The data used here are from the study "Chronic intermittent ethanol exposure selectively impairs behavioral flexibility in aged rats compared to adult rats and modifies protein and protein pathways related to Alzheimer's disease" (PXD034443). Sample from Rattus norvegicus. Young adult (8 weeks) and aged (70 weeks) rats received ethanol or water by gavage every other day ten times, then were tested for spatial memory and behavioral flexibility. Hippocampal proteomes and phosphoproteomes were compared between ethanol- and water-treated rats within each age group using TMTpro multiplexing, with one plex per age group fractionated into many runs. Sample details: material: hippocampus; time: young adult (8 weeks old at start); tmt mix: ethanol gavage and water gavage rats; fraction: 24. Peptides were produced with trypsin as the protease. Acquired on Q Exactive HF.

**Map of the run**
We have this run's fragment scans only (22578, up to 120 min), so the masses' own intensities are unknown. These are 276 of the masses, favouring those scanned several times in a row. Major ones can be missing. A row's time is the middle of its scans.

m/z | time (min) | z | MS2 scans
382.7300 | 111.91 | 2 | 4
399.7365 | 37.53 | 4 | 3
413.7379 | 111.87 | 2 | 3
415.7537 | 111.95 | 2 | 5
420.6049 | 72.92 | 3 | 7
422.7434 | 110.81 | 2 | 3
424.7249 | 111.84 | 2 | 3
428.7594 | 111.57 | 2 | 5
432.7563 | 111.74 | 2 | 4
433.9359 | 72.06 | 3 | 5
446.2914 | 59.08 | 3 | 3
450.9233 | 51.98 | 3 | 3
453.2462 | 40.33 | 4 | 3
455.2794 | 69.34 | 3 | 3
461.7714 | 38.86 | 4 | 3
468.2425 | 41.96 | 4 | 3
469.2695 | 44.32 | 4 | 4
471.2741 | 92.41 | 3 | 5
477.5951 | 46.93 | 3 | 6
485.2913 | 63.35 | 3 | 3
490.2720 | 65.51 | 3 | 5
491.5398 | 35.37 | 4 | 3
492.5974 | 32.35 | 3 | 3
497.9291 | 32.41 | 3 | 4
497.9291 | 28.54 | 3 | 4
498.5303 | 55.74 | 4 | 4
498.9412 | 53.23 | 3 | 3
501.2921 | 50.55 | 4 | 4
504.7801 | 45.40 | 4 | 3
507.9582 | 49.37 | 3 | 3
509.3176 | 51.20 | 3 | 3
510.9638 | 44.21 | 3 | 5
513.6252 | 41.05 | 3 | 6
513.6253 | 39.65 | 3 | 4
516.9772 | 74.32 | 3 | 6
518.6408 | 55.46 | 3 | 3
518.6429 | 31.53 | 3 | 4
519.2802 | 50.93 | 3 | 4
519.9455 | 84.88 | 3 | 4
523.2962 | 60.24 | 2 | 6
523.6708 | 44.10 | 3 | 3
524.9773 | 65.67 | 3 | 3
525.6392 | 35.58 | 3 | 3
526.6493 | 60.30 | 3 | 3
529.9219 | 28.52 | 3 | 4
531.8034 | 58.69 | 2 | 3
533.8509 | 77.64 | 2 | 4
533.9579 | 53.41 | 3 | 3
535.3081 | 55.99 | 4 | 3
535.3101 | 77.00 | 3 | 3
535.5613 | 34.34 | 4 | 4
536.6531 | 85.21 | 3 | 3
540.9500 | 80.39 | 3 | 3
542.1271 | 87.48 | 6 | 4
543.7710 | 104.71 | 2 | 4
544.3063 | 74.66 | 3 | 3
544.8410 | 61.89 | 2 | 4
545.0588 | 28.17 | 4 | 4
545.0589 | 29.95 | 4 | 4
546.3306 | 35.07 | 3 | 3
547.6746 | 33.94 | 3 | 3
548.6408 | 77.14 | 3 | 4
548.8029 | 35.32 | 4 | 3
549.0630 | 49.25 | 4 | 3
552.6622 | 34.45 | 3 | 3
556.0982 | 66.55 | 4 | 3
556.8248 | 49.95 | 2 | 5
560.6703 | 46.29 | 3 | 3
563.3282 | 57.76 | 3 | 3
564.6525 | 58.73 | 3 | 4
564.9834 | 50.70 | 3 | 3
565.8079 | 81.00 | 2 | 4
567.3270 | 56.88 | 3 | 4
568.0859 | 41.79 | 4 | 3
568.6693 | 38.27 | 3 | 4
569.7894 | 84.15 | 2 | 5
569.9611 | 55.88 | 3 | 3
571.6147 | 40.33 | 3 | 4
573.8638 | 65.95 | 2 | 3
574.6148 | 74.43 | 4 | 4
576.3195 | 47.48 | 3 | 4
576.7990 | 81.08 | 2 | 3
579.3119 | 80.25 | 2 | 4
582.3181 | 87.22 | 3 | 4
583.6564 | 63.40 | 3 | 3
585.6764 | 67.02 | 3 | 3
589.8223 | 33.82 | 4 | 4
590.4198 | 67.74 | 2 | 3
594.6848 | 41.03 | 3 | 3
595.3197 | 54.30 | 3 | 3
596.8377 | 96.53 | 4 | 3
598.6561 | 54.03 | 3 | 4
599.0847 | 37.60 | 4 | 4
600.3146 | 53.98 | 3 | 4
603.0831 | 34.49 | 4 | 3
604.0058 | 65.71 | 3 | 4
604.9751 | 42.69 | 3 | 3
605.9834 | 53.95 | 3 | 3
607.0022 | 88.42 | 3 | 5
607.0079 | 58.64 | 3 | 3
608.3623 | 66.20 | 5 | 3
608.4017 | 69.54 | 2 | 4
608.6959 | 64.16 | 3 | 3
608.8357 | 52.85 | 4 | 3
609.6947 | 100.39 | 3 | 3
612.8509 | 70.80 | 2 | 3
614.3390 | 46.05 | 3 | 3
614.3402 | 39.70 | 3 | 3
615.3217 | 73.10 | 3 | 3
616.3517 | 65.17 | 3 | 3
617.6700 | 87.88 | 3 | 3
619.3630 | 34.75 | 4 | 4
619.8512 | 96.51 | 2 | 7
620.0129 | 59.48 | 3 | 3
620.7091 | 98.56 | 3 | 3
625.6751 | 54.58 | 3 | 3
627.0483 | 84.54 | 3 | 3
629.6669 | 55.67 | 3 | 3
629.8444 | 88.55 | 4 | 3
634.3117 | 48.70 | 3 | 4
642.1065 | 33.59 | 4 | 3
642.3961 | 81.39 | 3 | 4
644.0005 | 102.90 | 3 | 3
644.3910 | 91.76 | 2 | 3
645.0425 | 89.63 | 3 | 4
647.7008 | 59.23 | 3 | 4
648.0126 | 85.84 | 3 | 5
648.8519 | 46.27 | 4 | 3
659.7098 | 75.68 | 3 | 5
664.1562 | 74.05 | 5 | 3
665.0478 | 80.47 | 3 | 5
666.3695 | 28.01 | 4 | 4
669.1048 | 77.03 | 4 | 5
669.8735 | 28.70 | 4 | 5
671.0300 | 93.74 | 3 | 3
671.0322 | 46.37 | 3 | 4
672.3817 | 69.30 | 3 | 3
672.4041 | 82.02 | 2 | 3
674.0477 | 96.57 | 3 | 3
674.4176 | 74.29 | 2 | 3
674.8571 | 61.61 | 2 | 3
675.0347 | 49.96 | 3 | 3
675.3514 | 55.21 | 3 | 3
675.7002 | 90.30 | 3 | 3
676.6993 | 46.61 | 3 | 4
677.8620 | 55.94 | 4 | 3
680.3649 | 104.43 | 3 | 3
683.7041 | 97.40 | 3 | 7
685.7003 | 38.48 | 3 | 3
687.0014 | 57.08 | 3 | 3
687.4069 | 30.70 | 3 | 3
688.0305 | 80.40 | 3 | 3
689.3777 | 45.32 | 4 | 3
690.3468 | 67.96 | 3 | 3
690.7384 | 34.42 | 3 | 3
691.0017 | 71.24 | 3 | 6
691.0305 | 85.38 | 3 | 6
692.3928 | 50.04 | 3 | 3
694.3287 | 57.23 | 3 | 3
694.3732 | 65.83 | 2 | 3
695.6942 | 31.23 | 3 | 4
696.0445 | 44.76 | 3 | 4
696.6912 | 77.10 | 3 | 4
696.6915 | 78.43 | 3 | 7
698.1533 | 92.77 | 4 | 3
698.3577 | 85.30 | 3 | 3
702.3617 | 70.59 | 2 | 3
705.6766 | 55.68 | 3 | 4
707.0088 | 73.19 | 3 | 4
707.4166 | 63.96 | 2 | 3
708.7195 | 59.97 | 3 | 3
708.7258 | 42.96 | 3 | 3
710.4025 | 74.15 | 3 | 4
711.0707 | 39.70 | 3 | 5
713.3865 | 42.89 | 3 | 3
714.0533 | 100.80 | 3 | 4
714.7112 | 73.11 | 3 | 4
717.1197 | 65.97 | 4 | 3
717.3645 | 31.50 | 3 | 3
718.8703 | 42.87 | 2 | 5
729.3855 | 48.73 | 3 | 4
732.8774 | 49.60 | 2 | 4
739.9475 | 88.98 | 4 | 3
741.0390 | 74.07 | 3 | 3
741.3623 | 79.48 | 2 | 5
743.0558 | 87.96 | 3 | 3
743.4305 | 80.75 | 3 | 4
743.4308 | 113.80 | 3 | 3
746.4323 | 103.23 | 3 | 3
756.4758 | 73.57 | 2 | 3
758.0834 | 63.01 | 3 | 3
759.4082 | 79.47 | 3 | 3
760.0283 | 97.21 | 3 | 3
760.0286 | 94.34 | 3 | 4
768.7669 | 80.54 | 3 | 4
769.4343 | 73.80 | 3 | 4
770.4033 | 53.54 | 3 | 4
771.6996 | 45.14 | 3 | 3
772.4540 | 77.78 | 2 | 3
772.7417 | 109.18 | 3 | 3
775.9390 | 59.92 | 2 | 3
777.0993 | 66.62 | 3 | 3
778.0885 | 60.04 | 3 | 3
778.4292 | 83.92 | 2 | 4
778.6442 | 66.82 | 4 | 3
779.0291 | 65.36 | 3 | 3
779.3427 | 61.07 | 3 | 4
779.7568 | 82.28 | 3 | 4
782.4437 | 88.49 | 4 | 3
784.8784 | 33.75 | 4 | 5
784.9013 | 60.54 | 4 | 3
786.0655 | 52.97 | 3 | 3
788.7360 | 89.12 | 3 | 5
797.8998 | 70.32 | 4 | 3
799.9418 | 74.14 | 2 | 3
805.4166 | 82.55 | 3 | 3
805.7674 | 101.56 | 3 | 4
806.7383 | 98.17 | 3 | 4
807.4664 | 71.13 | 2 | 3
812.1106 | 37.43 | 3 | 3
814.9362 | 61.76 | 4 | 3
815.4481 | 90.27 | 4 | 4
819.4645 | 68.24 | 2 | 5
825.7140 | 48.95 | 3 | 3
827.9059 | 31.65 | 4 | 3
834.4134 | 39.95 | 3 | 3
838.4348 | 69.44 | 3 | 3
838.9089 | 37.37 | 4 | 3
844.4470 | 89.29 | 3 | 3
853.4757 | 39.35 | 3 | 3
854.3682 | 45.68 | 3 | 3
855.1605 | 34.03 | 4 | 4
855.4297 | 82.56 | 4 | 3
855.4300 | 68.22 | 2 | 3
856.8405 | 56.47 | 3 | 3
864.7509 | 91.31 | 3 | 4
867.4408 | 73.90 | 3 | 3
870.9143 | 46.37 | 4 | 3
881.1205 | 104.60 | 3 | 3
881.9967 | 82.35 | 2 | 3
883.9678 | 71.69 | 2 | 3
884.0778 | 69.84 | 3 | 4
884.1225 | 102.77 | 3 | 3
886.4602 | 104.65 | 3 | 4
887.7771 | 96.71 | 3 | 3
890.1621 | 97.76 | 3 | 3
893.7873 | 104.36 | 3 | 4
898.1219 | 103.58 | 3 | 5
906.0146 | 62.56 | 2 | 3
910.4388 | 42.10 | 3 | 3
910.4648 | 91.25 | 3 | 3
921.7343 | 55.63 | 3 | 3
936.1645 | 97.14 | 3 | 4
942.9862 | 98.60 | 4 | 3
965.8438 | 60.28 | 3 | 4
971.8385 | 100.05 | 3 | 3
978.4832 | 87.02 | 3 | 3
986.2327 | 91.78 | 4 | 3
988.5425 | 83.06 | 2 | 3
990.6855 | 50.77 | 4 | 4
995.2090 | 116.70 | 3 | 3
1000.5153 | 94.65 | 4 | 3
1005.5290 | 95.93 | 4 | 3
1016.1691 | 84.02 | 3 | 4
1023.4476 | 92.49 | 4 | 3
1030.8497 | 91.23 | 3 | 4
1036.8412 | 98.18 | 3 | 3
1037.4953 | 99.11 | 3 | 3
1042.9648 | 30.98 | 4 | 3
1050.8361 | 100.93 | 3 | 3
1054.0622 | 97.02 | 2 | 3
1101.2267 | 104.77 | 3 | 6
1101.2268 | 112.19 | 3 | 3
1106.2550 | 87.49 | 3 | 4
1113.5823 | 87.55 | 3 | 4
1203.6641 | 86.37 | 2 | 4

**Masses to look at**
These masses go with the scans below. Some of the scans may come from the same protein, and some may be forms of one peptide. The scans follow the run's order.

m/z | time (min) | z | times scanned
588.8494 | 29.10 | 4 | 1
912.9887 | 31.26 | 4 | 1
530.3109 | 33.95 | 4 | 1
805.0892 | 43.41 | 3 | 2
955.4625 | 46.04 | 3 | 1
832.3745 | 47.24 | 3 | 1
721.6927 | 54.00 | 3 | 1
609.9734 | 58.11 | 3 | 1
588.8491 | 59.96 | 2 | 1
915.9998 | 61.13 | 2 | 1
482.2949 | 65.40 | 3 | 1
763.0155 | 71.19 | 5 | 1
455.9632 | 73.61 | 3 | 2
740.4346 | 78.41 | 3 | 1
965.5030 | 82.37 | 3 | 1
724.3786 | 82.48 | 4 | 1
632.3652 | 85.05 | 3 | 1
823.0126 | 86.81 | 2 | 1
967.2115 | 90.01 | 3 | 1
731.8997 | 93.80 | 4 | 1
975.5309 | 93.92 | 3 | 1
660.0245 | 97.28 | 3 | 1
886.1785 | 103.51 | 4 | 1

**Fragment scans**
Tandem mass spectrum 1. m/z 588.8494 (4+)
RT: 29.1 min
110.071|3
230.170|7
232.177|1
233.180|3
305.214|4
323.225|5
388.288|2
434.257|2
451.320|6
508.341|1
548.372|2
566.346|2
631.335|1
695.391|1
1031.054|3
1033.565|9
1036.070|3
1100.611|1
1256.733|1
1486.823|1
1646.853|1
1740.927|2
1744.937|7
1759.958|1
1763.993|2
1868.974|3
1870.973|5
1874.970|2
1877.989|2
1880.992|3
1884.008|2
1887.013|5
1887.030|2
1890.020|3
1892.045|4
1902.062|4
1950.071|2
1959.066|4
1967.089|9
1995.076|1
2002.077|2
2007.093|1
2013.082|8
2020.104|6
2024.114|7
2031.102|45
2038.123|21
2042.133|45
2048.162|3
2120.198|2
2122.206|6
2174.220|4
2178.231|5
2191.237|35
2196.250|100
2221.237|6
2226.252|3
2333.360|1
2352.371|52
Fragment annotation:
451.320	y1 +K[+304.2071]
566.346	y2 +D
695.391	y3 +E
1256.733	y5 +K[+304.2071]E
1486.823	y7 +TE
434.257	b1 +[+304.2071]-E
1902.062	b8
2352.371	precursor
305.214	whole tag
Candidate: [+304.2071]-EK[+304.2071]TEK[+304.2071]EEDK[+304.2071] (strong, 90%)
From: Protein piccolo (Pclo, Q9JKS6)

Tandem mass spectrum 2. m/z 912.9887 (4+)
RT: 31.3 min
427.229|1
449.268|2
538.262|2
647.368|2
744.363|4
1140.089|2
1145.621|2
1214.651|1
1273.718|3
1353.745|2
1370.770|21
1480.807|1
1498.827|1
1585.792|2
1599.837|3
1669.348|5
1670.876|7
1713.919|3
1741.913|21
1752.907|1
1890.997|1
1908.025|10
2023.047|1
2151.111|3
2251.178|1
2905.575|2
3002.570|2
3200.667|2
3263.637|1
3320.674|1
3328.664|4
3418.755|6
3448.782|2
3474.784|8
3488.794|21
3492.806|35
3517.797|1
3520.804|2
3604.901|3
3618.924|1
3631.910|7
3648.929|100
Fragment annotation:
744.363	y6
1273.718	y8 +PK[+304.2071]
1370.770	y9 +P
1498.827	y10 +Q
1713.919	y12 +SQ
1908.025	y14 +PP
3200.667	y28
449.268	b2 +[+304.2071]-GS
647.368	b4 +PT
1145.621	b9
1599.837	b14
1670.876	b15 +A
1741.913	b16 +A
2023.047	b19 +PPS
2151.111	b20 +Q
1140.089	b21++ +Q
2905.575	b24 +PPK[+304.2071]
1353.745	y9-NH3
1480.807	y10-H2O
1890.997	y14-NH3
3648.929	precursor
538.262	int. PPSQQ
Candidate: [+304.2071]-GSPTPSGTRPTAGQAAPPSQQPPK[+304.2071]PQEQSR (strong, 90%)
From: Protein piccolo (Pclo, Q9JKS6)

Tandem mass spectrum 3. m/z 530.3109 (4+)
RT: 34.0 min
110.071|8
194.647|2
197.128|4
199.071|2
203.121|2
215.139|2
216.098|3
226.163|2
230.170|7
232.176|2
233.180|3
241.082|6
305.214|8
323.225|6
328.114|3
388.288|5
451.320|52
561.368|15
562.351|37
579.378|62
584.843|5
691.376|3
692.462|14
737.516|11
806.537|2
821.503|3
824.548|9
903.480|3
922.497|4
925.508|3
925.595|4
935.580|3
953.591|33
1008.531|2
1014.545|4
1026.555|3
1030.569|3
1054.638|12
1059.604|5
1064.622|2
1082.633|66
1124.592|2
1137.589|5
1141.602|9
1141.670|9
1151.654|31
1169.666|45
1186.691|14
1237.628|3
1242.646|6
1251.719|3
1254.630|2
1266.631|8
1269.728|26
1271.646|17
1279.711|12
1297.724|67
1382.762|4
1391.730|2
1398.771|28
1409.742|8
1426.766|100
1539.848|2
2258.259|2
Fragment annotation:
451.320	y1 +K[+304.2071]
226.163	y1++
579.378	y2 +Q
692.462	y3 +I
821.503	y4 +E
737.516	b1 +[+304.2071]-K[+304.2071]
824.548	b2 +S
953.591	b3 +E
1082.633	b4 +E
1169.666	b5 +S
1297.724	b6 +Q
1426.766	b7 +E
1539.848	b8 +I
561.368	y2-H2O
562.351	y2-NH3
806.537	b2-H2O
935.580	b3-H2O
1064.622	b4-H2O
1151.654	b5-H2O
1279.711	b6-H2O
1409.742	b7-NH3
925.595	a3
1054.638	a4
1141.670	a5
1269.728	a6
1398.771	a7
216.098	int. SQ
305.214	whole tag
Candidate: [+304.2071]-K[+304.2071]SEESQEIQK[+304.2071] (very strong, 99%)
From: Rho-associated protein kinase 2 (Rock2, Q62868)

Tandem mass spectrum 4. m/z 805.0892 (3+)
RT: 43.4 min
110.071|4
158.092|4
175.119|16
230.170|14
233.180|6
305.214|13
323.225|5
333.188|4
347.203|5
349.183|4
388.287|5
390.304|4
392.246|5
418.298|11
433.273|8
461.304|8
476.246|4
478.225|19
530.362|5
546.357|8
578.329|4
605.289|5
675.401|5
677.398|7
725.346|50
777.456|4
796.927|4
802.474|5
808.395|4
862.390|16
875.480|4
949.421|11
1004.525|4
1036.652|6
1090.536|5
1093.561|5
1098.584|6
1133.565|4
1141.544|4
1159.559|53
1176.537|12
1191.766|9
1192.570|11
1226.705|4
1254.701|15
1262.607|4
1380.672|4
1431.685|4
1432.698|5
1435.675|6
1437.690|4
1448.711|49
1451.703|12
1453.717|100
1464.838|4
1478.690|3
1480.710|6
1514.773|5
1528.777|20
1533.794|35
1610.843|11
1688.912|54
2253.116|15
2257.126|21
Fragment annotation:
175.119	y1 +R
349.183	y3 +SS
478.225	y4 +E
862.390	y8
949.421	y9 +S
1159.559	y11 +PL
1688.912	y13 +PK[+304.2071]
392.246	b1 +[+304.2071]-S
725.346	b4 +MSD
1254.701	b6 +PK[+304.2071]
1464.838	b8 +PL
875.480	b11++ +SPT
158.092	y1-NH3
1141.544	y11-H2O
1226.705	a6
305.214	whole tag
Candidate: [+304.2071]-SMSDPK[+304.2071]PLSPTADESSR (very strong, 99%)
From: Protein piccolo (Pclo, Q9JKS6)

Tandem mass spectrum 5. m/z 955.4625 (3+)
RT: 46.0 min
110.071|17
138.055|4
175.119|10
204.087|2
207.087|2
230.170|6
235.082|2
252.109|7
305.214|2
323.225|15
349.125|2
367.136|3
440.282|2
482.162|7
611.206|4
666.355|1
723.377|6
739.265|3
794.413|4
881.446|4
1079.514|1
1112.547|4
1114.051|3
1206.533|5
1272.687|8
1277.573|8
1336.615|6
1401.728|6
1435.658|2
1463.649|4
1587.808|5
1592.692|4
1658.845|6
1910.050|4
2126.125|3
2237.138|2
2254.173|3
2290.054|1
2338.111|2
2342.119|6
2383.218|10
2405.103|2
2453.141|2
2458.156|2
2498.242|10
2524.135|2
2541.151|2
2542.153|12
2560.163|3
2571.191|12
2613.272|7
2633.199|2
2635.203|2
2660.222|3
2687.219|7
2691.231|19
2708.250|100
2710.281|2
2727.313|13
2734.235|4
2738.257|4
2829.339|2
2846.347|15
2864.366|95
Fragment annotation: -
Candidate: none found

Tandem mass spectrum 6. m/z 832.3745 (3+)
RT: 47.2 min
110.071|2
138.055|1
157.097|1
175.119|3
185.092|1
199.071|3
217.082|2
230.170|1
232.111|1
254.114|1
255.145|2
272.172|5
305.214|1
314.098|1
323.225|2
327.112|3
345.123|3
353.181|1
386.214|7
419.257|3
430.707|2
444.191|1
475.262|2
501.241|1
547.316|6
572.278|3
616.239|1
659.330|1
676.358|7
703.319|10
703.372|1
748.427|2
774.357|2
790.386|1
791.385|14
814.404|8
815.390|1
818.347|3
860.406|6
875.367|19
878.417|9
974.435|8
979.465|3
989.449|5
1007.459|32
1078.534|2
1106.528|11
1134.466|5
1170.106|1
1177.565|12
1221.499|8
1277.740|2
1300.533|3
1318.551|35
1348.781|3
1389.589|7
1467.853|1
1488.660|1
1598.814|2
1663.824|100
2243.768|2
Fragment annotation:
175.119	y1 +R
272.172	y2 +P
386.214	y3 +N
501.241	y4 +D
572.278	y5 +A
703.319	y6 +M
818.347	y7 +D
875.367	y8 +G
974.435	y9 +V
1134.466	y10 +C[+57.0215]
1221.499	y11 +S
1318.551	y12 +P
1389.589	y13 +A
1488.660	y14 +V
419.257	b1 +[+304.2071]-N
547.316	b2 +Q
676.358	b3 +E
791.385	b4 +D
878.417	b5 +S
1007.459	b6 +E
1106.528	b7 +V
1177.565	b8 +A
255.145	y2-NH3
1300.533	y12-H2O
659.330	b3-NH3
774.357	b4-NH3
860.406	b5-H2O
989.449	b6-H2O
979.465	a6
1078.534	a7
157.097	int. VG
185.092	int. PS
199.071	int. SE-H2O
217.082	int. SE
327.112	int. PSC[+57.0215]-H2O
345.123	int. PSC[+57.0215]
444.191	int. PSC[+57.0215]V
616.239	int. PSC[+57.0215]VGD
305.214	whole tag
Candidate: [+304.2071]-NQEDSEVAPSC[+57.0215]VGDMADNPR (very strong, 99%)
From: a variant or close relative of Septin-9 (Septin9, Q9QZR6)

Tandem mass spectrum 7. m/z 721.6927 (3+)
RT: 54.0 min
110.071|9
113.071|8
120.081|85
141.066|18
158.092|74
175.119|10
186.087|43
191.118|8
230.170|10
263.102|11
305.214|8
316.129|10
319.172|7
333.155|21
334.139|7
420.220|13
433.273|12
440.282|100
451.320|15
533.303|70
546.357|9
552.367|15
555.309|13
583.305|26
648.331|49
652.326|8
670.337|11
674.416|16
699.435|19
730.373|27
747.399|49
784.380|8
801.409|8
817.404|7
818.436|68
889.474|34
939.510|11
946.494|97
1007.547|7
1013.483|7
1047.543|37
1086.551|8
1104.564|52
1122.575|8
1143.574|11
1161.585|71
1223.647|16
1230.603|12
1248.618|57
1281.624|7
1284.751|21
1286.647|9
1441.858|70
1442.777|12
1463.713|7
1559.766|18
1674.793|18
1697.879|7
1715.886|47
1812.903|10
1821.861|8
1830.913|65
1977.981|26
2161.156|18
Fragment annotation:
175.119	y1 +R
319.172	y3 +SG
420.220	y4 +T
533.303	y5 +L
648.331	y6 +D
747.399	y7 +V
818.436	y8 +A
889.474	y9 +A
946.494	y10 +G
1047.543	y11 +T
1104.564	y12 +G
1161.585	y13 +G
1248.618	y14 +S
158.092	y1-NH3
730.373	y7-NH3
801.409	y8-NH3
1086.551	y12-H2O
1143.574	y13-H2O
1230.603	y14-H2O
263.102	int. FD
334.139	int. AFD
120.081	imm(F)
305.214	whole tag
Candidate: [+304.2071]-NAFDYSGGTGAAVDLTSGR (very strong, 99%)
From: Protein piccolo (Pclo, Q9JKS6)

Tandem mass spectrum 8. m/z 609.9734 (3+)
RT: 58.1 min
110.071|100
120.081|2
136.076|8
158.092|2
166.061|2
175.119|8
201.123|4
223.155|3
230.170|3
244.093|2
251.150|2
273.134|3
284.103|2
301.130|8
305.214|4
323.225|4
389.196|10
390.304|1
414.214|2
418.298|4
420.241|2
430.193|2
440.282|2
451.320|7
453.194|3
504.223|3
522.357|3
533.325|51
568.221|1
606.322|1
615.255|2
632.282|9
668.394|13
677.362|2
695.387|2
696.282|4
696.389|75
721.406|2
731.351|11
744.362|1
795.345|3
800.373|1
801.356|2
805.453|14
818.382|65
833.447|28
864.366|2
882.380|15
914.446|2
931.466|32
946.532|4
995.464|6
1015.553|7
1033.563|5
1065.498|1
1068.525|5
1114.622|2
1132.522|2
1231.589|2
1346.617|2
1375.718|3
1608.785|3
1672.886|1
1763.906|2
Fragment annotation:
175.119	y1 +R
453.194	y3 +M[+15.9949]M
568.221	y4 +D
696.282	y5 +Q
795.345	y6 +V
882.380	y7 +S
995.464	y8 +I
1132.522	y9 +H
418.298	b1 +[+304.2071]-L
533.325	b2 +D
696.389	b3 +Y
833.447	b4 +H
946.532	b5 +I
1033.563	b6 +S
1375.718	b9 +VQD
158.092	y1-NH3
389.196	y3-CH4SO
504.223	y4-CH4SO
632.282	y5-CH4SO
731.351	y6-CH4SO
818.382	y7-CH4SO
864.366	y7-H2O
931.466	y8-CH4SO
1068.525	y9-CH4SO
1231.589	y10-CH4SO
1346.617	y11-CH4SO
1015.553	b6-H2O
1114.622	b7-H2O
390.304	a1
668.394	a3
805.453	a4
201.123	int. IS
223.155	int. HI-CO
244.093	int. QD
251.150	int. HI
273.134	int. YH-CO
301.130	int. YH
414.214	int. YHI
430.193	int. SVQD
110.071	imm(H)
136.076	imm(Y)
305.214	whole tag
Candidate: [+304.2071]-LDYHISVQDM[+15.9949]MR (weak, 50%); else [+304.2071]-LDYHISVQDMM[+15.9949]R (weak, 50%)
The site of the modification is ambiguous.
From: ATP synthase peripheral stalk subunit b, mitochondrial (Atp5pb, P19511)

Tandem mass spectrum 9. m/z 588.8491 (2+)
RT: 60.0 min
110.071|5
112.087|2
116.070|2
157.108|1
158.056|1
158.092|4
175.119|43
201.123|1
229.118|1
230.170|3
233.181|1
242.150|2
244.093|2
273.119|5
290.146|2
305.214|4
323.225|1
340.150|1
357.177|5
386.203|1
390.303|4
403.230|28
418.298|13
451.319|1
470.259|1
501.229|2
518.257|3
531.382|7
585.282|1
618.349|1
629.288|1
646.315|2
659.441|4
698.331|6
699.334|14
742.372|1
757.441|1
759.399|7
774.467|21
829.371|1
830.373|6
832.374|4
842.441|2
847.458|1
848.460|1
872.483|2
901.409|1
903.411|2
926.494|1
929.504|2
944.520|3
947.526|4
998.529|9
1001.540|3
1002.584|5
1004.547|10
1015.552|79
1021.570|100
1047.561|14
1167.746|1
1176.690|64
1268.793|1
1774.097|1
Fragment annotation:
175.119	y1 +R
290.146	y2 +D
403.230	y3 +I
518.257	y4 +D
646.315	y5 +Q
759.399	y6 +L
418.298	b1 +[+304.2071]-I
531.382	b2 +L
659.441	b3 +Q
774.467	b4 +D
1002.584	b6 +ID
157.108	y1-H2O
158.092	y1-NH3
273.119	y2-NH3
386.203	y3-NH3
501.229	y4-NH3
629.288	y5-NH3
742.372	y6-NH3
757.441	b4-NH3
390.303	a1
1176.690	precursor
357.177	int. LQD
470.259	int. LQDI
112.087	imm(R-NH3)
305.214	whole tag
Candidate: [+304.2071]-ILQDIDR (very strong, 99%)
From: Protein piccolo (Pclo, Q9JKS6)

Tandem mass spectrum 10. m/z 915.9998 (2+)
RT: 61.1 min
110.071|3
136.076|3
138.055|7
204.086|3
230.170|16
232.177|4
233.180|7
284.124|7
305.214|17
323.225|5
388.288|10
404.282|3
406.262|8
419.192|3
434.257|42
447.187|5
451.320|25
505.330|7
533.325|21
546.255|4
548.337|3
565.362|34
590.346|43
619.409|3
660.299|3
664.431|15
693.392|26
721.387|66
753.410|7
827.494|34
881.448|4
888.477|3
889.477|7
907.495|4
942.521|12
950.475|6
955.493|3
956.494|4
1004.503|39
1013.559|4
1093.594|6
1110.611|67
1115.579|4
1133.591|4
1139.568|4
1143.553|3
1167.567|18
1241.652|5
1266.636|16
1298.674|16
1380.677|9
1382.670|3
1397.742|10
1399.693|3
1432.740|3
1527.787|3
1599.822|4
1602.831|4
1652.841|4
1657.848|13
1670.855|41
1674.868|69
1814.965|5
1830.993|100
Fragment annotation:
451.320	y1 +K[+304.2071]
565.362	y2 +N
664.431	y3 +V
827.494	y4 +Y
942.521	y5 +D
1013.559	y6 +A
1110.611	y7 +P
1241.652	y8 +M
1298.674	y9 +G
1397.742	y10 +V
434.257	b1 +[+304.2071]-E
533.325	b2 +V
590.346	b3 +G
721.387	b4 +M
889.477	b6 +PA
1004.503	b7 +D
1167.567	b8 +Y
1266.636	b9 +V
1380.677	b10 +N
548.337	y2-NH3
1093.594	y7-NH3
406.262	a1
505.330	a2
693.392	a4
1139.568	a8
1830.993	precursor
284.124	int. PAD
447.187	int. PADY
546.255	int. PADYV
660.299	int. PADYVN
136.076	imm(Y)
305.214	whole tag
Candidate: [+304.2071]-EVGMPADYVNK[+304.2071] (very strong, 99%)
From: Cullin-5 (Cul5, Q9JJ31)

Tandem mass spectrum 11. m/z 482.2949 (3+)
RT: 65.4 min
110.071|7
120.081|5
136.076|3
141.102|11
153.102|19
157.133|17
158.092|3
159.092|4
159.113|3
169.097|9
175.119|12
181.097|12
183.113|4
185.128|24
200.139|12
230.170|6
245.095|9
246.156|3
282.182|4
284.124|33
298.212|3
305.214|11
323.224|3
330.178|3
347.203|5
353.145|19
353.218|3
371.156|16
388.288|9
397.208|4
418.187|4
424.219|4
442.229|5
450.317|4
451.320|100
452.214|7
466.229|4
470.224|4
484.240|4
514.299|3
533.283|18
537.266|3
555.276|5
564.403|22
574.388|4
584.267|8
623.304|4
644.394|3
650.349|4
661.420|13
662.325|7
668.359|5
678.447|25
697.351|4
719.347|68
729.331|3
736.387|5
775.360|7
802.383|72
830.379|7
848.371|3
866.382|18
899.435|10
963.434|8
Fragment annotation:
451.320	y1 +K[+304.2071]
564.403	y2 +I
678.447	y3 +N
185.128	b2 +LA
298.212	b3 +L
668.359	b7
661.420	y3-NH3
650.349	b7-H2O
157.133	a2
282.182	int. ALP
284.124	int. PAD
353.218	int. ALPA
371.156	int. PADS
397.208	int. LPAD
470.224	int. PADSV
584.267	int. PADSVN
305.214	whole tag
Candidate: LALPADSVNIK[+304.2071] (very strong, 99%)
From: Cullin-5 (Cul5, Q9JJ31)

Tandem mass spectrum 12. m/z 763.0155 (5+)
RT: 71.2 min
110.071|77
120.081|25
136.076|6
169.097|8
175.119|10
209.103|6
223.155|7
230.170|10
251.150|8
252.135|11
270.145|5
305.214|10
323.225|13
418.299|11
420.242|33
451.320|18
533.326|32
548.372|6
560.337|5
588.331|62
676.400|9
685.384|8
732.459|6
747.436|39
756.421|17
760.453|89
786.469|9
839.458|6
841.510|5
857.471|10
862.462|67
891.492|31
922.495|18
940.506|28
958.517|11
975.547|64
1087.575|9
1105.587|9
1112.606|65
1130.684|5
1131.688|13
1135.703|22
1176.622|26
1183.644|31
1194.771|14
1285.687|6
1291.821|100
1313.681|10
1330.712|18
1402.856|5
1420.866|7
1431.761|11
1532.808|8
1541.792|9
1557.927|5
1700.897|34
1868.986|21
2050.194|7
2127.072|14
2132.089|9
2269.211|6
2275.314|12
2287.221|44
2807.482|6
Fragment annotation:
451.320	y1 +K[+304.2071]
1194.771	y5
1291.821	y6 +P
1420.866	y7 +E
1557.927	y8 +H
2050.194	y12
2275.314	y14 +PQ
2807.482	y19
418.299	b1 +[+304.2071]-L
533.326	b2 +D
760.453	b4 +LN
891.492	b5 +M
1402.856	y7-H2O
732.459	a4
841.510	int. PPK[+304.2071]VD
110.071	imm(H)
305.214	whole tag
Candidate: [+304.2071]-LDLNMLSDSENPQHLELHEPPK[+304.2071]VDK[+304.2071] (very strong, 99%)
From: Protein piccolo (Pclo, Q9JKS6)

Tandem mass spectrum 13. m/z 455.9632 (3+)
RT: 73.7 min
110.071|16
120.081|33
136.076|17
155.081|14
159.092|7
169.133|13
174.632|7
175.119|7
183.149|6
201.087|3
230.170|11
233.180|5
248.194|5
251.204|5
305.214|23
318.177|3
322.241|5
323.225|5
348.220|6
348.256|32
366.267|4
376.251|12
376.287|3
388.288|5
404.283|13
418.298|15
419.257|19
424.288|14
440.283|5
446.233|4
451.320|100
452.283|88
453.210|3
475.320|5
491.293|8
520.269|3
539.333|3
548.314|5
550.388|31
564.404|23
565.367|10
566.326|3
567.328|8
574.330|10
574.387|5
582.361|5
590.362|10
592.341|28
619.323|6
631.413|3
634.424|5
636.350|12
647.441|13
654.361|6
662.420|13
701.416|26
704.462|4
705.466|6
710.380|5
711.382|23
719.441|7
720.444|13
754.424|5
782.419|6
Fragment annotation:
451.320	y1 +K[+304.2071]
550.388	y2 +V
647.441	y3 +P
704.462	y4 +G
452.283	b1 +[+304.2071]-F
662.420	b3 +PL
719.441	b4 +G
424.288	a1
634.424	a3
120.081	imm(F)
305.214	whole tag
Candidate: [+304.2071]-FPLGPVK[+304.2071] (strong, 95%)
From: Protein piccolo (Pclo, Q9JKS6)

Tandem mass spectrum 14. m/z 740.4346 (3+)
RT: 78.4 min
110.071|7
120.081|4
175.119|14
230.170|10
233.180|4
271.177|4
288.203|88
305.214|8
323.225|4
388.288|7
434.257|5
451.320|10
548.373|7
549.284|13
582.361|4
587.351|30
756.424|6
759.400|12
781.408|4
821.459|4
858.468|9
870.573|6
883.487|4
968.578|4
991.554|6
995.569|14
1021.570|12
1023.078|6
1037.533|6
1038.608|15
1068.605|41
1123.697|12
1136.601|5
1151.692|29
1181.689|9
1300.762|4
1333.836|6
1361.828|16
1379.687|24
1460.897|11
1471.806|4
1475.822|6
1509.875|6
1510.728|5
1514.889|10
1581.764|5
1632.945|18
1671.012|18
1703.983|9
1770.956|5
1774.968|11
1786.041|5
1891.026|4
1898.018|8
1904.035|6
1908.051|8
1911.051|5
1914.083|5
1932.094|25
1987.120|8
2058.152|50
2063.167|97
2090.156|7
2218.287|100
Fragment annotation:
175.119	y1 +R
288.203	y2 +L
587.351	y5 +AID
759.400	y7 +GD
858.468	y8 +V
1068.605	y10 +PL
1181.689	y11 +L
1671.012	y13 +GK[+304.2071]
1786.041	y14 +N[+0.9840]
434.257	b1 +[+304.2071]-E
549.284	b2 +N[+0.9840]
1038.608	b4 +GK[+304.2071]
1151.692	b5 +L
1361.828	b7 +PL
1460.897	b8 +V
1632.945	b10 +GD
1703.983	b11 +A
1932.094	b13 +ID
271.177	y2-NH3
1914.083	b13-H2O
1123.697	a5
1333.836	a7
305.214	whole tag
Candidate: [+304.2071]-EN[+0.9840]GK[+304.2071]LPLVGDAIDLR (very strong, 99%)
From: a variant or close relative of Protein piccolo (Pclo, Q9JKS6)

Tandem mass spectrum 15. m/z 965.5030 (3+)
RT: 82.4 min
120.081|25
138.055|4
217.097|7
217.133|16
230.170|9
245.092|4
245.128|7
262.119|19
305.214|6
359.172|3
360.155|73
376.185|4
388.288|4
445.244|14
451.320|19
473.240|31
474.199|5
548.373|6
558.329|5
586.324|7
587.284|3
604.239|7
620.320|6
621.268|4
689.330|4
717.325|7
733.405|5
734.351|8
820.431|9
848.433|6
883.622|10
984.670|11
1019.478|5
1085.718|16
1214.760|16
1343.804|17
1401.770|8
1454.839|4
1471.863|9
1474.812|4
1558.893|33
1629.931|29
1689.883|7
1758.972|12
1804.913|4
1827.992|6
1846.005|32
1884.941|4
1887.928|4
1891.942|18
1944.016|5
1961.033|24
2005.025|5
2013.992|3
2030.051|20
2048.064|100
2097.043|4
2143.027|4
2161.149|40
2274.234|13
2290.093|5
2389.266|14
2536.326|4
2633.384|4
Fragment annotation:
451.320	y1 +K[+304.2071]
883.622	y2 +K[+304.2071]
984.670	y3 +T
1085.718	y4 +T
1214.760	y5 +E
1343.804	y6 +E
1471.863	y7 +Q
1558.893	y8 +S
1629.931	y9 +A
1758.972	y10 +E
1846.005	y11 +S
1961.033	y12 +D
2048.064	y13 +S
2161.149	y14 +I
2274.234	y15 +L
2389.266	y16 +D
2536.326	y17 +F
2633.384	y18 +P
262.119	b2 +FN
359.172	b3 +P
621.268	b5 +FD
734.351	b6 +L
1454.839	y7-NH3
1827.992	y11-H2O
1944.016	y12-NH3
2030.051	y13-H2O
245.092	b2-NH3
604.239	b5-NH3
717.325	b6-NH3
217.133	int. PF-CO
245.128	int. PF
360.155	int. PFD
376.185	int. FDL
473.240	int. PFDL
474.199	int. NPFD
586.324	int. PFDLI
120.081	imm(F)
305.214	whole tag
Candidate: FNPFDLISDSEASQEETTK[+304.2071]K[+304.2071] (very strong, 99%)
From: Protein piccolo (Pclo, Q9JKS6)

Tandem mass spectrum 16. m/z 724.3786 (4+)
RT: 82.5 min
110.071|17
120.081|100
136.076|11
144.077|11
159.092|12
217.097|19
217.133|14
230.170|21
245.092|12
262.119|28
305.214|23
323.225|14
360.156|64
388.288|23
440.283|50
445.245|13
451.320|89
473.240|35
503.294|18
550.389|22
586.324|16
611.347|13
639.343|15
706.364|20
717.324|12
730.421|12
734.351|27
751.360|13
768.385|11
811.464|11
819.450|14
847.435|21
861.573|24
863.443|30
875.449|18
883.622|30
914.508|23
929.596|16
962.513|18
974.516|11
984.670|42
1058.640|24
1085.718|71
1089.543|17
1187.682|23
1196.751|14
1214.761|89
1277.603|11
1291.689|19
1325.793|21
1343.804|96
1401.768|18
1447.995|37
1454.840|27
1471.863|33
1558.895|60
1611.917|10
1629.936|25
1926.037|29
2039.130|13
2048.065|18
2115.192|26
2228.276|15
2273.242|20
Same neutral mass as scan 15, in a different charge state and at about the same time. The peaks in common include scan 15's y3, y4, y5, y6, y7, y8, y9 and y13.
Fragment annotation:
451.320	y1 +K[+304.2071]
883.622	y2 +K[+304.2071]
984.670	y3 +T
1085.718	y4 +T
1214.761	y5 +E
1343.804	y6 +E
1471.863	y7 +Q
1558.895	y8 +S
1629.936	y9 +A
2048.065	y13
262.119	b2 +FN
734.351	b6
847.435	b7 +I
1196.751	y5-H2O
1325.793	y6-H2O
1454.840	y7-NH3
1611.917	y9-H2O
914.508	y11-H2O++
245.092	b2-NH3
717.324	b6-NH3
360.156	int. PFD
473.240	int. PFDL
586.324	int. PFDLI
120.081	imm(F)
305.214	whole tag
Candidate: FNPFDLISDSEASQEETTK[+304.2071]K[+304.2071] (very strong, 99%)
From: Protein piccolo (Pclo, Q9JKS6)

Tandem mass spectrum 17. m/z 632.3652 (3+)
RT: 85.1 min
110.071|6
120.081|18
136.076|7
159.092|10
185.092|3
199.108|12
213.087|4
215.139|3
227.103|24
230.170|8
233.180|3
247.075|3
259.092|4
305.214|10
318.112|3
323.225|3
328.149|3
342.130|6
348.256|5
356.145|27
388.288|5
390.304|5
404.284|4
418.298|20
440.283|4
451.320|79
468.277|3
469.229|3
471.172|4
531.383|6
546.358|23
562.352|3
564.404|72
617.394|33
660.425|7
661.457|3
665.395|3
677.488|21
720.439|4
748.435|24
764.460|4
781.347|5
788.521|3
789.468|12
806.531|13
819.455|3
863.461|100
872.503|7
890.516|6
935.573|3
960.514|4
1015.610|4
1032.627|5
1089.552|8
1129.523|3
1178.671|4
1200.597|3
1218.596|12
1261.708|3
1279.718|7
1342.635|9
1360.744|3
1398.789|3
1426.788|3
Fragment annotation:
451.320	y1 +K[+304.2071]
564.404	y2 +L
677.488	y3 +I
806.531	y4 +E
935.573	y5 +E
1032.627	y6 +P
418.298	b1 +[+304.2071]-L
546.358	b2 +Q
617.394	b3 +A
748.435	b4 +M
863.461	b5 +D
960.514	b6 +P
1089.552	b7 +E
1218.596	b8 +E
788.521	y4-H2O
1200.597	b8-H2O
390.304	a1
720.439	a4
185.092	int. DP-CO
199.108	int. PE-CO
213.087	int. DP
227.103	int. PE
247.075	int. MD
259.092	int. EE
318.112	int. AMD
342.130	int. DPE
356.145	int. PEE
469.229	int. PEEI
471.172	int. DPEE
305.214	whole tag
Candidate: [+304.2071]-LQAMDPEEILK[+304.2071] (very strong, 99%)
From: RNA polymerase II-associated protein 1 (Rpap1, Q3T1I9)

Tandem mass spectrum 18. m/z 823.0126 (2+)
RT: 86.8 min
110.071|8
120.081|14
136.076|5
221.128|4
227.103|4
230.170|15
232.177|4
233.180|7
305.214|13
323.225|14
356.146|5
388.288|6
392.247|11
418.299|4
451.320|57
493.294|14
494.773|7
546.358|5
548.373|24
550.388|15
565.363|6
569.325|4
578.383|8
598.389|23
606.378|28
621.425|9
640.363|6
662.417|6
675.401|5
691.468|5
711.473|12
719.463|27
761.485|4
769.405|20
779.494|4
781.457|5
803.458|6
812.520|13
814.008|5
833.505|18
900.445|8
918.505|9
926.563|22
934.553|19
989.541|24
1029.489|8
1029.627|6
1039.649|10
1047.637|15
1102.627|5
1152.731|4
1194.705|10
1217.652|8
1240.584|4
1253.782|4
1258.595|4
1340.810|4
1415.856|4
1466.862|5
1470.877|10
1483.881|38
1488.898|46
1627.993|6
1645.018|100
Fragment annotation:
451.320	y1 +K[+304.2071]
598.389	y2 +F
711.473	y3 +L
812.520	y4 +T
926.563	y5 +N
1039.649	y6 +I
1152.731	y7 +L
1253.782	y8 +T
392.247	b1 +[+304.2071]-S
493.294	b2 +T
606.378	b3 +L
719.463	b4 +I
833.505	b5 +N
934.553	b6 +T
1047.637	b7 +L
1194.705	b8 +F
1029.627	b7-H2O
578.383	a3
691.468	a4
814.008	precursor-H2O++
1645.018	precursor
120.081	imm(F)
305.214	whole tag
Candidate: [+304.2071]-STLINTLFK[+304.2071] (very strong, 99%)
From: Septin-9 (Septin9, Q9QZR6)
Probable co-eluting peptide: [+304.2071]-LQEQNAIDMEIIVNPK[+304.2071], 3+, precursor 821.80. Ions: b2 546.358, y2 548.373, y3 662.417, b3 675.401, y4 761.485, b4 803.458

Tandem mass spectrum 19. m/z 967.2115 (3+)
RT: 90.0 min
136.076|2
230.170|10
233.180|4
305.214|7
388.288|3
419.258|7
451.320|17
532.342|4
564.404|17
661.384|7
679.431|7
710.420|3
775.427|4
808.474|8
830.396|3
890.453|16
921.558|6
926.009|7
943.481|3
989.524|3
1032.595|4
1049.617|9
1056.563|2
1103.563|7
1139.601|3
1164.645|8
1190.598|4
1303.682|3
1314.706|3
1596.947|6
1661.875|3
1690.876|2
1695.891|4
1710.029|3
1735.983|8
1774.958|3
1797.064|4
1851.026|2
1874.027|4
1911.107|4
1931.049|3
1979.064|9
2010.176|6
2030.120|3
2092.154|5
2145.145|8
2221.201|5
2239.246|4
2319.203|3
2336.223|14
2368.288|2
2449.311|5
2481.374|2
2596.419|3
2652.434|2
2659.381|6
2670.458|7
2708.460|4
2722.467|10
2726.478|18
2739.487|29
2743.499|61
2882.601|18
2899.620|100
Fragment annotation:
451.320	y1 +K[+304.2071]
564.404	y2 +L
679.431	y3 +D
808.474	y4 +E
921.558	y5 +L
1049.617	y6 +Q
1164.645	y7 +D
1596.947	y8 +K[+304.2071]
1710.029	y9 +L
1797.064	y10 +S
1911.107	y11 +N
2010.176	y12 +V
2239.246	y14 +ND
2368.288	y15 +E
2481.374	y16 +L
419.258	b1 +[+304.2071]-N
532.342	b2 +L
661.384	b3 +E
775.427	b4 +N
890.453	b5 +D
989.524	b6 +V
1103.563	b7 +N
1190.598	b8 +S
1303.682	b9 +L
1735.983	b10 +K[+304.2071]
1851.026	b11 +D
926.009	b11++
1979.064	b12 +Q
2092.154	b13 +L
2221.201	b14 +E
2336.223	b15 +D
2449.311	b16 +L
1032.595	y6-NH3
2319.203	b15-NH3
2899.620	precursor
305.214	whole tag
Candidate: [+304.2071]-NLENDVNSLK[+304.2071]DQLEDLK[+304.2071] (very strong, 99%)
From: Rho-associated protein kinase 2 (Rock2, Q62868)

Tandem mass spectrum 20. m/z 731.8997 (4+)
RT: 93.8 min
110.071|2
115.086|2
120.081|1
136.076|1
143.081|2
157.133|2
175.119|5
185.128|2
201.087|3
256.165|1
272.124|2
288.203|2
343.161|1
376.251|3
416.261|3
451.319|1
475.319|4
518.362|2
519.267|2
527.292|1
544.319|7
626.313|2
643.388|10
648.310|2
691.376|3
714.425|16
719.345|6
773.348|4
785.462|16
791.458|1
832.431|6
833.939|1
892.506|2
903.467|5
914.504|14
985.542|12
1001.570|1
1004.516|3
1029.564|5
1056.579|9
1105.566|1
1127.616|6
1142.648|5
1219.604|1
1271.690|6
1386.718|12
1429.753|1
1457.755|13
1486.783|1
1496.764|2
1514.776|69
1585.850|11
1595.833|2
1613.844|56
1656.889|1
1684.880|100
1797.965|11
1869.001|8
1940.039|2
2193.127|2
Fragment annotation:
175.119	y1 +R
288.203	y2 +L
416.261	y3 +Q
544.319	y4 +Q
643.388	y5 +V
714.425	y6 +A
785.462	y7 +A
914.504	y8 +E
985.542	y9 +A
1056.579	y10 +A
1127.616	y11 +A
791.458	b5
892.506	b6 +T
1029.564	b7 +H
1142.648	b8 +L
1271.690	b9 +E
1386.718	b10 +D
1457.755	b11 +A
1514.776	b12 +G
1613.844	b13 +V
1684.880	b14 +A
1797.965	b15 +I
1869.001	b16 +A
1940.039	b17 +A
527.292	y4-NH3
1496.764	b12-H2O
1595.833	b13-H2O
833.939	b14-H2O++
2193.127	b20-H2O
1001.570	a7
1429.753	a11
1486.783	a12
1585.850	a13
1656.889	a14
115.086	int. AA-CO
143.081	int. AA
157.133	int. AI-CO
185.128	int. AI
201.087	int. AE
256.165	int. AIA
272.124	int. AAE
343.161	int. DAGV
110.071	imm(H)
Candidate: [+304.2071]-TSVAQTHLEDAGVAIAAAEAAVQQLR (very strong, 99%)
From: Protein piccolo (Pclo, Q9JKS6)

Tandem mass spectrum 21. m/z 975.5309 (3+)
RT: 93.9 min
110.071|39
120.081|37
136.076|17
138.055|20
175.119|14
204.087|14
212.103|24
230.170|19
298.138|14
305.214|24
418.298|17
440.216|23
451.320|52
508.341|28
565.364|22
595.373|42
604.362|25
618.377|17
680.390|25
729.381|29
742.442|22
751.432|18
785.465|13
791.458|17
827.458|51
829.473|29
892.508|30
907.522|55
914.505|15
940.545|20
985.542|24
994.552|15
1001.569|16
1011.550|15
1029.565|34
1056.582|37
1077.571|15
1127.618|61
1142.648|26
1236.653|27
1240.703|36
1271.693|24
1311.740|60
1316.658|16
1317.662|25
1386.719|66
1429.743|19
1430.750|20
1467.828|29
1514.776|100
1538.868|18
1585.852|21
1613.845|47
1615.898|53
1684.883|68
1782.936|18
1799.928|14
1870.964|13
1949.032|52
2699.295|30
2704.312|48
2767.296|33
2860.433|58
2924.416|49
The same neutral mass as scan 20, in a different charge state and at about the same time. Recurring here: that scan's b13, b14, y1, y7, y8, y9, y10 and y11.
Fragment annotation:
175.119	y1 +R
785.465	y7
914.505	y8 +E
985.542	y9 +A
1056.582	y10 +A
1127.618	y11 +A
1240.703	y12 +I
1311.740	y13 +A
1467.828	y15 +GV
1538.868	y16 +A
1782.936	y18 +ED
791.458	b5
892.508	b6 +T
1029.565	b7 +H
1142.648	b8 +L
1271.693	b9 +E
1386.719	b10 +D
729.381	b11++ +A
1514.776	b12 +G
1613.845	b13 +V
1684.883	b14 +A
1011.550	b7-H2O
1001.569	a7
1585.852	a13
110.071	imm(H)
305.214	whole tag
Candidate: [+304.2071]-TSVAQTHLEDAGVAIAAAEAAVQQLR (very strong, 99%)
From: Protein piccolo (Pclo, Q9JKS6)

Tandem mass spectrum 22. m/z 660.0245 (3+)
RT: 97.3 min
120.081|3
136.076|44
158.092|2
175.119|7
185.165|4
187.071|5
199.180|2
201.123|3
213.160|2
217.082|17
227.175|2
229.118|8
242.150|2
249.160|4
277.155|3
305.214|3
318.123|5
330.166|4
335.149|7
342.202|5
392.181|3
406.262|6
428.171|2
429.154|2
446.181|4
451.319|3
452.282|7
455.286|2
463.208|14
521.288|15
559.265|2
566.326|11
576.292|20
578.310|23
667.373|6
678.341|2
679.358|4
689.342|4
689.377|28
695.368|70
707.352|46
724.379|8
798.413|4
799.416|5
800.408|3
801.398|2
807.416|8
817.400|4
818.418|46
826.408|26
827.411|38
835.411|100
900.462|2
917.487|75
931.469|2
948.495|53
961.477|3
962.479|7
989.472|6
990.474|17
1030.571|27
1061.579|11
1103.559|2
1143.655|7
Fragment annotation:
175.119	y1 +R
335.149	y2 +C[+57.0215]
463.208	y3 +Q
576.292	y4 +L
689.377	y5 +I
818.418	y6 +E
917.487	y7 +V
1030.571	y8 +I
1143.655	y9 +L
406.262	b1 +[+304.2071]-T
521.288	b2 +D
578.310	b3 +G
707.352	b4 +E
835.411	b5 +Q
948.495	b6 +L
1061.579	b7 +I
158.092	y1-NH3
318.123	y2-NH3
446.181	y3-NH3
559.265	y4-NH3
800.408	y6-H2O
801.398	y6-NH3
900.462	y7-NH3
689.342	b4-H2O
817.400	b5-H2O
931.469	b6-NH3
679.358	a4
807.416	a5
185.165	int. IV-CO
187.071	int. GE
199.180	int. LI-CO
201.123	int. VE-CO
213.160	int. IV
227.175	int. LI
229.118	int. VE
242.150	int. QL
342.202	int. IVE
455.286	int. LIVE
305.214	whole tag
Candidate: [+304.2071]-TDGEQLIVEILQC[+57.0215]R (very strong, 99%)
From: Protein piccolo (Pclo, Q9JKS6)

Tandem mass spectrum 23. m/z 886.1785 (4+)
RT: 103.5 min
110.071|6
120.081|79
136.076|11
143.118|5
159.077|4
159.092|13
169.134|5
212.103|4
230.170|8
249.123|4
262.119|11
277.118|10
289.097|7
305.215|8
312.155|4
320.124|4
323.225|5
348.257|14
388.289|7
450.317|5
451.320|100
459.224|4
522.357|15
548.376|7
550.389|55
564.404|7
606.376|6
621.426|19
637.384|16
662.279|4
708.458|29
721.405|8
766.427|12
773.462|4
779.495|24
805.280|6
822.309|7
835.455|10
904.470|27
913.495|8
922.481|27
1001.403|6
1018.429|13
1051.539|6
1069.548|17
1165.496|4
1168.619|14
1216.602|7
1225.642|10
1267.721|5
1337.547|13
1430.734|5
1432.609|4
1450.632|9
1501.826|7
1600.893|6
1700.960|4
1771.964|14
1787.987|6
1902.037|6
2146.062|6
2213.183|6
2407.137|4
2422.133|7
Fragment annotation:
451.320	y1 +K[+304.2071]
550.389	y2 +V
621.426	y3 +A
708.458	y4 +S
779.495	y5 +A
1267.721	y11
262.119	b2 +FN
662.279	b6
822.309	b7 +C[+57.0215]
1018.429	b9 +PV
1165.496	b10 +F
1337.547	b12 +DG
1450.632	b13 +L
805.280	b7-NH3
1001.403	b9-NH3
1432.609	b13-H2O
159.077	int. TG
249.123	int. FE-CO
277.118	int. FE
289.097	int. C[+57.0215]Q
320.124	int. FDG
459.224	int. PVFD
120.081	imm(F)
305.215	whole tag
Candidate: FNVGEDC[+57.0215]PVFDGLFEFC[+57.0215]QLSTGGSVASAVK[+304.2071] (strong, 90%)
From: Histone deacetylase 1 (Hdac1, Q4QQW4)

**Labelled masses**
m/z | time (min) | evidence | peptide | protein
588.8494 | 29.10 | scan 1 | [+304.2071]-EK[+304.2071]TEK[+304.2071]EEDK[+304.2071] | Pclo
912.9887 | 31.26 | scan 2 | [+304.2071]-GSPTPSGTRPTAGQAAPPSQQPPK[+304.2071]PQEQSR | Pclo
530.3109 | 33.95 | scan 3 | [+304.2071]-K[+304.2071]SEESQEIQK[+304.2071] | Rock2
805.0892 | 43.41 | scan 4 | [+304.2071]-SMSDPK[+304.2071]PLSPTADESSR | Pclo
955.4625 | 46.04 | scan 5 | unknown | -
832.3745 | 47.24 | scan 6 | [+304.2071]-NQEDSEVAPSC[+57.0215]VGDMADNPR | a variant or close relative of Septin9
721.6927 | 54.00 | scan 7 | [+304.2071]-NAFDYSGGTGAAVDLTSGR | Pclo
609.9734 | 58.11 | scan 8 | [+304.2071]-LDYHISVQDM[+15.9949]MR (site uncertain) | Atp5pb
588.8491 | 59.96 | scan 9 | [+304.2071]-ILQDIDR | Pclo
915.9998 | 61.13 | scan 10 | [+304.2071]-EVGMPADYVNK[+304.2071] | Cul5
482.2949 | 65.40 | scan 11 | LALPADSVNIK[+304.2071] | Cul5
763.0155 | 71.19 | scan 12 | [+304.2071]-LDLNMLSDSENPQHLELHEPPK[+304.2071]VDK[+304.2071] | Pclo
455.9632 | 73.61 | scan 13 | [+304.2071]-FPLGPVK[+304.2071] | Pclo
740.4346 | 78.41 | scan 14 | [+304.2071]-EN[+0.9840]GK[+304.2071]LPLVGDAIDLR | a variant or close relative of Pclo
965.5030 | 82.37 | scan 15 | FNPFDLISDSEASQEETTK[+304.2071]K[+304.2071] | Pclo
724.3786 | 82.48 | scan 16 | FNPFDLISDSEASQEETTK[+304.2071]K[+304.2071] | Pclo
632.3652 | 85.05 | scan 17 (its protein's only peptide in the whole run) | [+304.2071]-LQAMDPEEILK[+304.2071] | Rpap1 (rests on one peptide)
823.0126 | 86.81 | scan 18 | [+304.2071]-STLINTLFK[+304.2071] | Septin9
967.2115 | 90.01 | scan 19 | [+304.2071]-NLENDVNSLK[+304.2071]DQLEDLK[+304.2071] | Rock2
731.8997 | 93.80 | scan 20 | [+304.2071]-TSVAQTHLEDAGVAIAAAEAAVQQLR | Pclo
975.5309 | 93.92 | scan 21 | [+304.2071]-TSVAQTHLEDAGVAIAAAEAAVQQLR | Pclo
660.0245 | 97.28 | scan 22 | [+304.2071]-TDGEQLIVEILQC[+57.0215]R | Pclo
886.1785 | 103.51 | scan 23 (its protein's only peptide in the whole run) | FNVGEDC[+57.0215]PVFDGLFEFC[+57.0215]QLSTGGSVASAVK[+304.2071] | Hdac1 (rests on one peptide)

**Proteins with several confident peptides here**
- Scans 1, 2, 4, 7, 9, 12, 13, 14, 15, 16, 20, 21 and 22: 11 peptides of Protein piccolo (Pclo, Q9JKS6) or of its close relatives.
- Scans 3 and 19: 2 peptides of Rho-associated protein kinase 2 (Rock2, Q62868). These scans cover residues 438-447 and 528-544 of its 1388 residues.
- Scans 6 and 18: 2 peptides of Septin-9 (Septin9, Q9QZR6) or of its close relatives.
- Scans 10 and 11: 2 peptides of Cullin-5 (Cul5, Q9JJ31). These scans cover residues 482-492 and 519-529 of its 780 residues.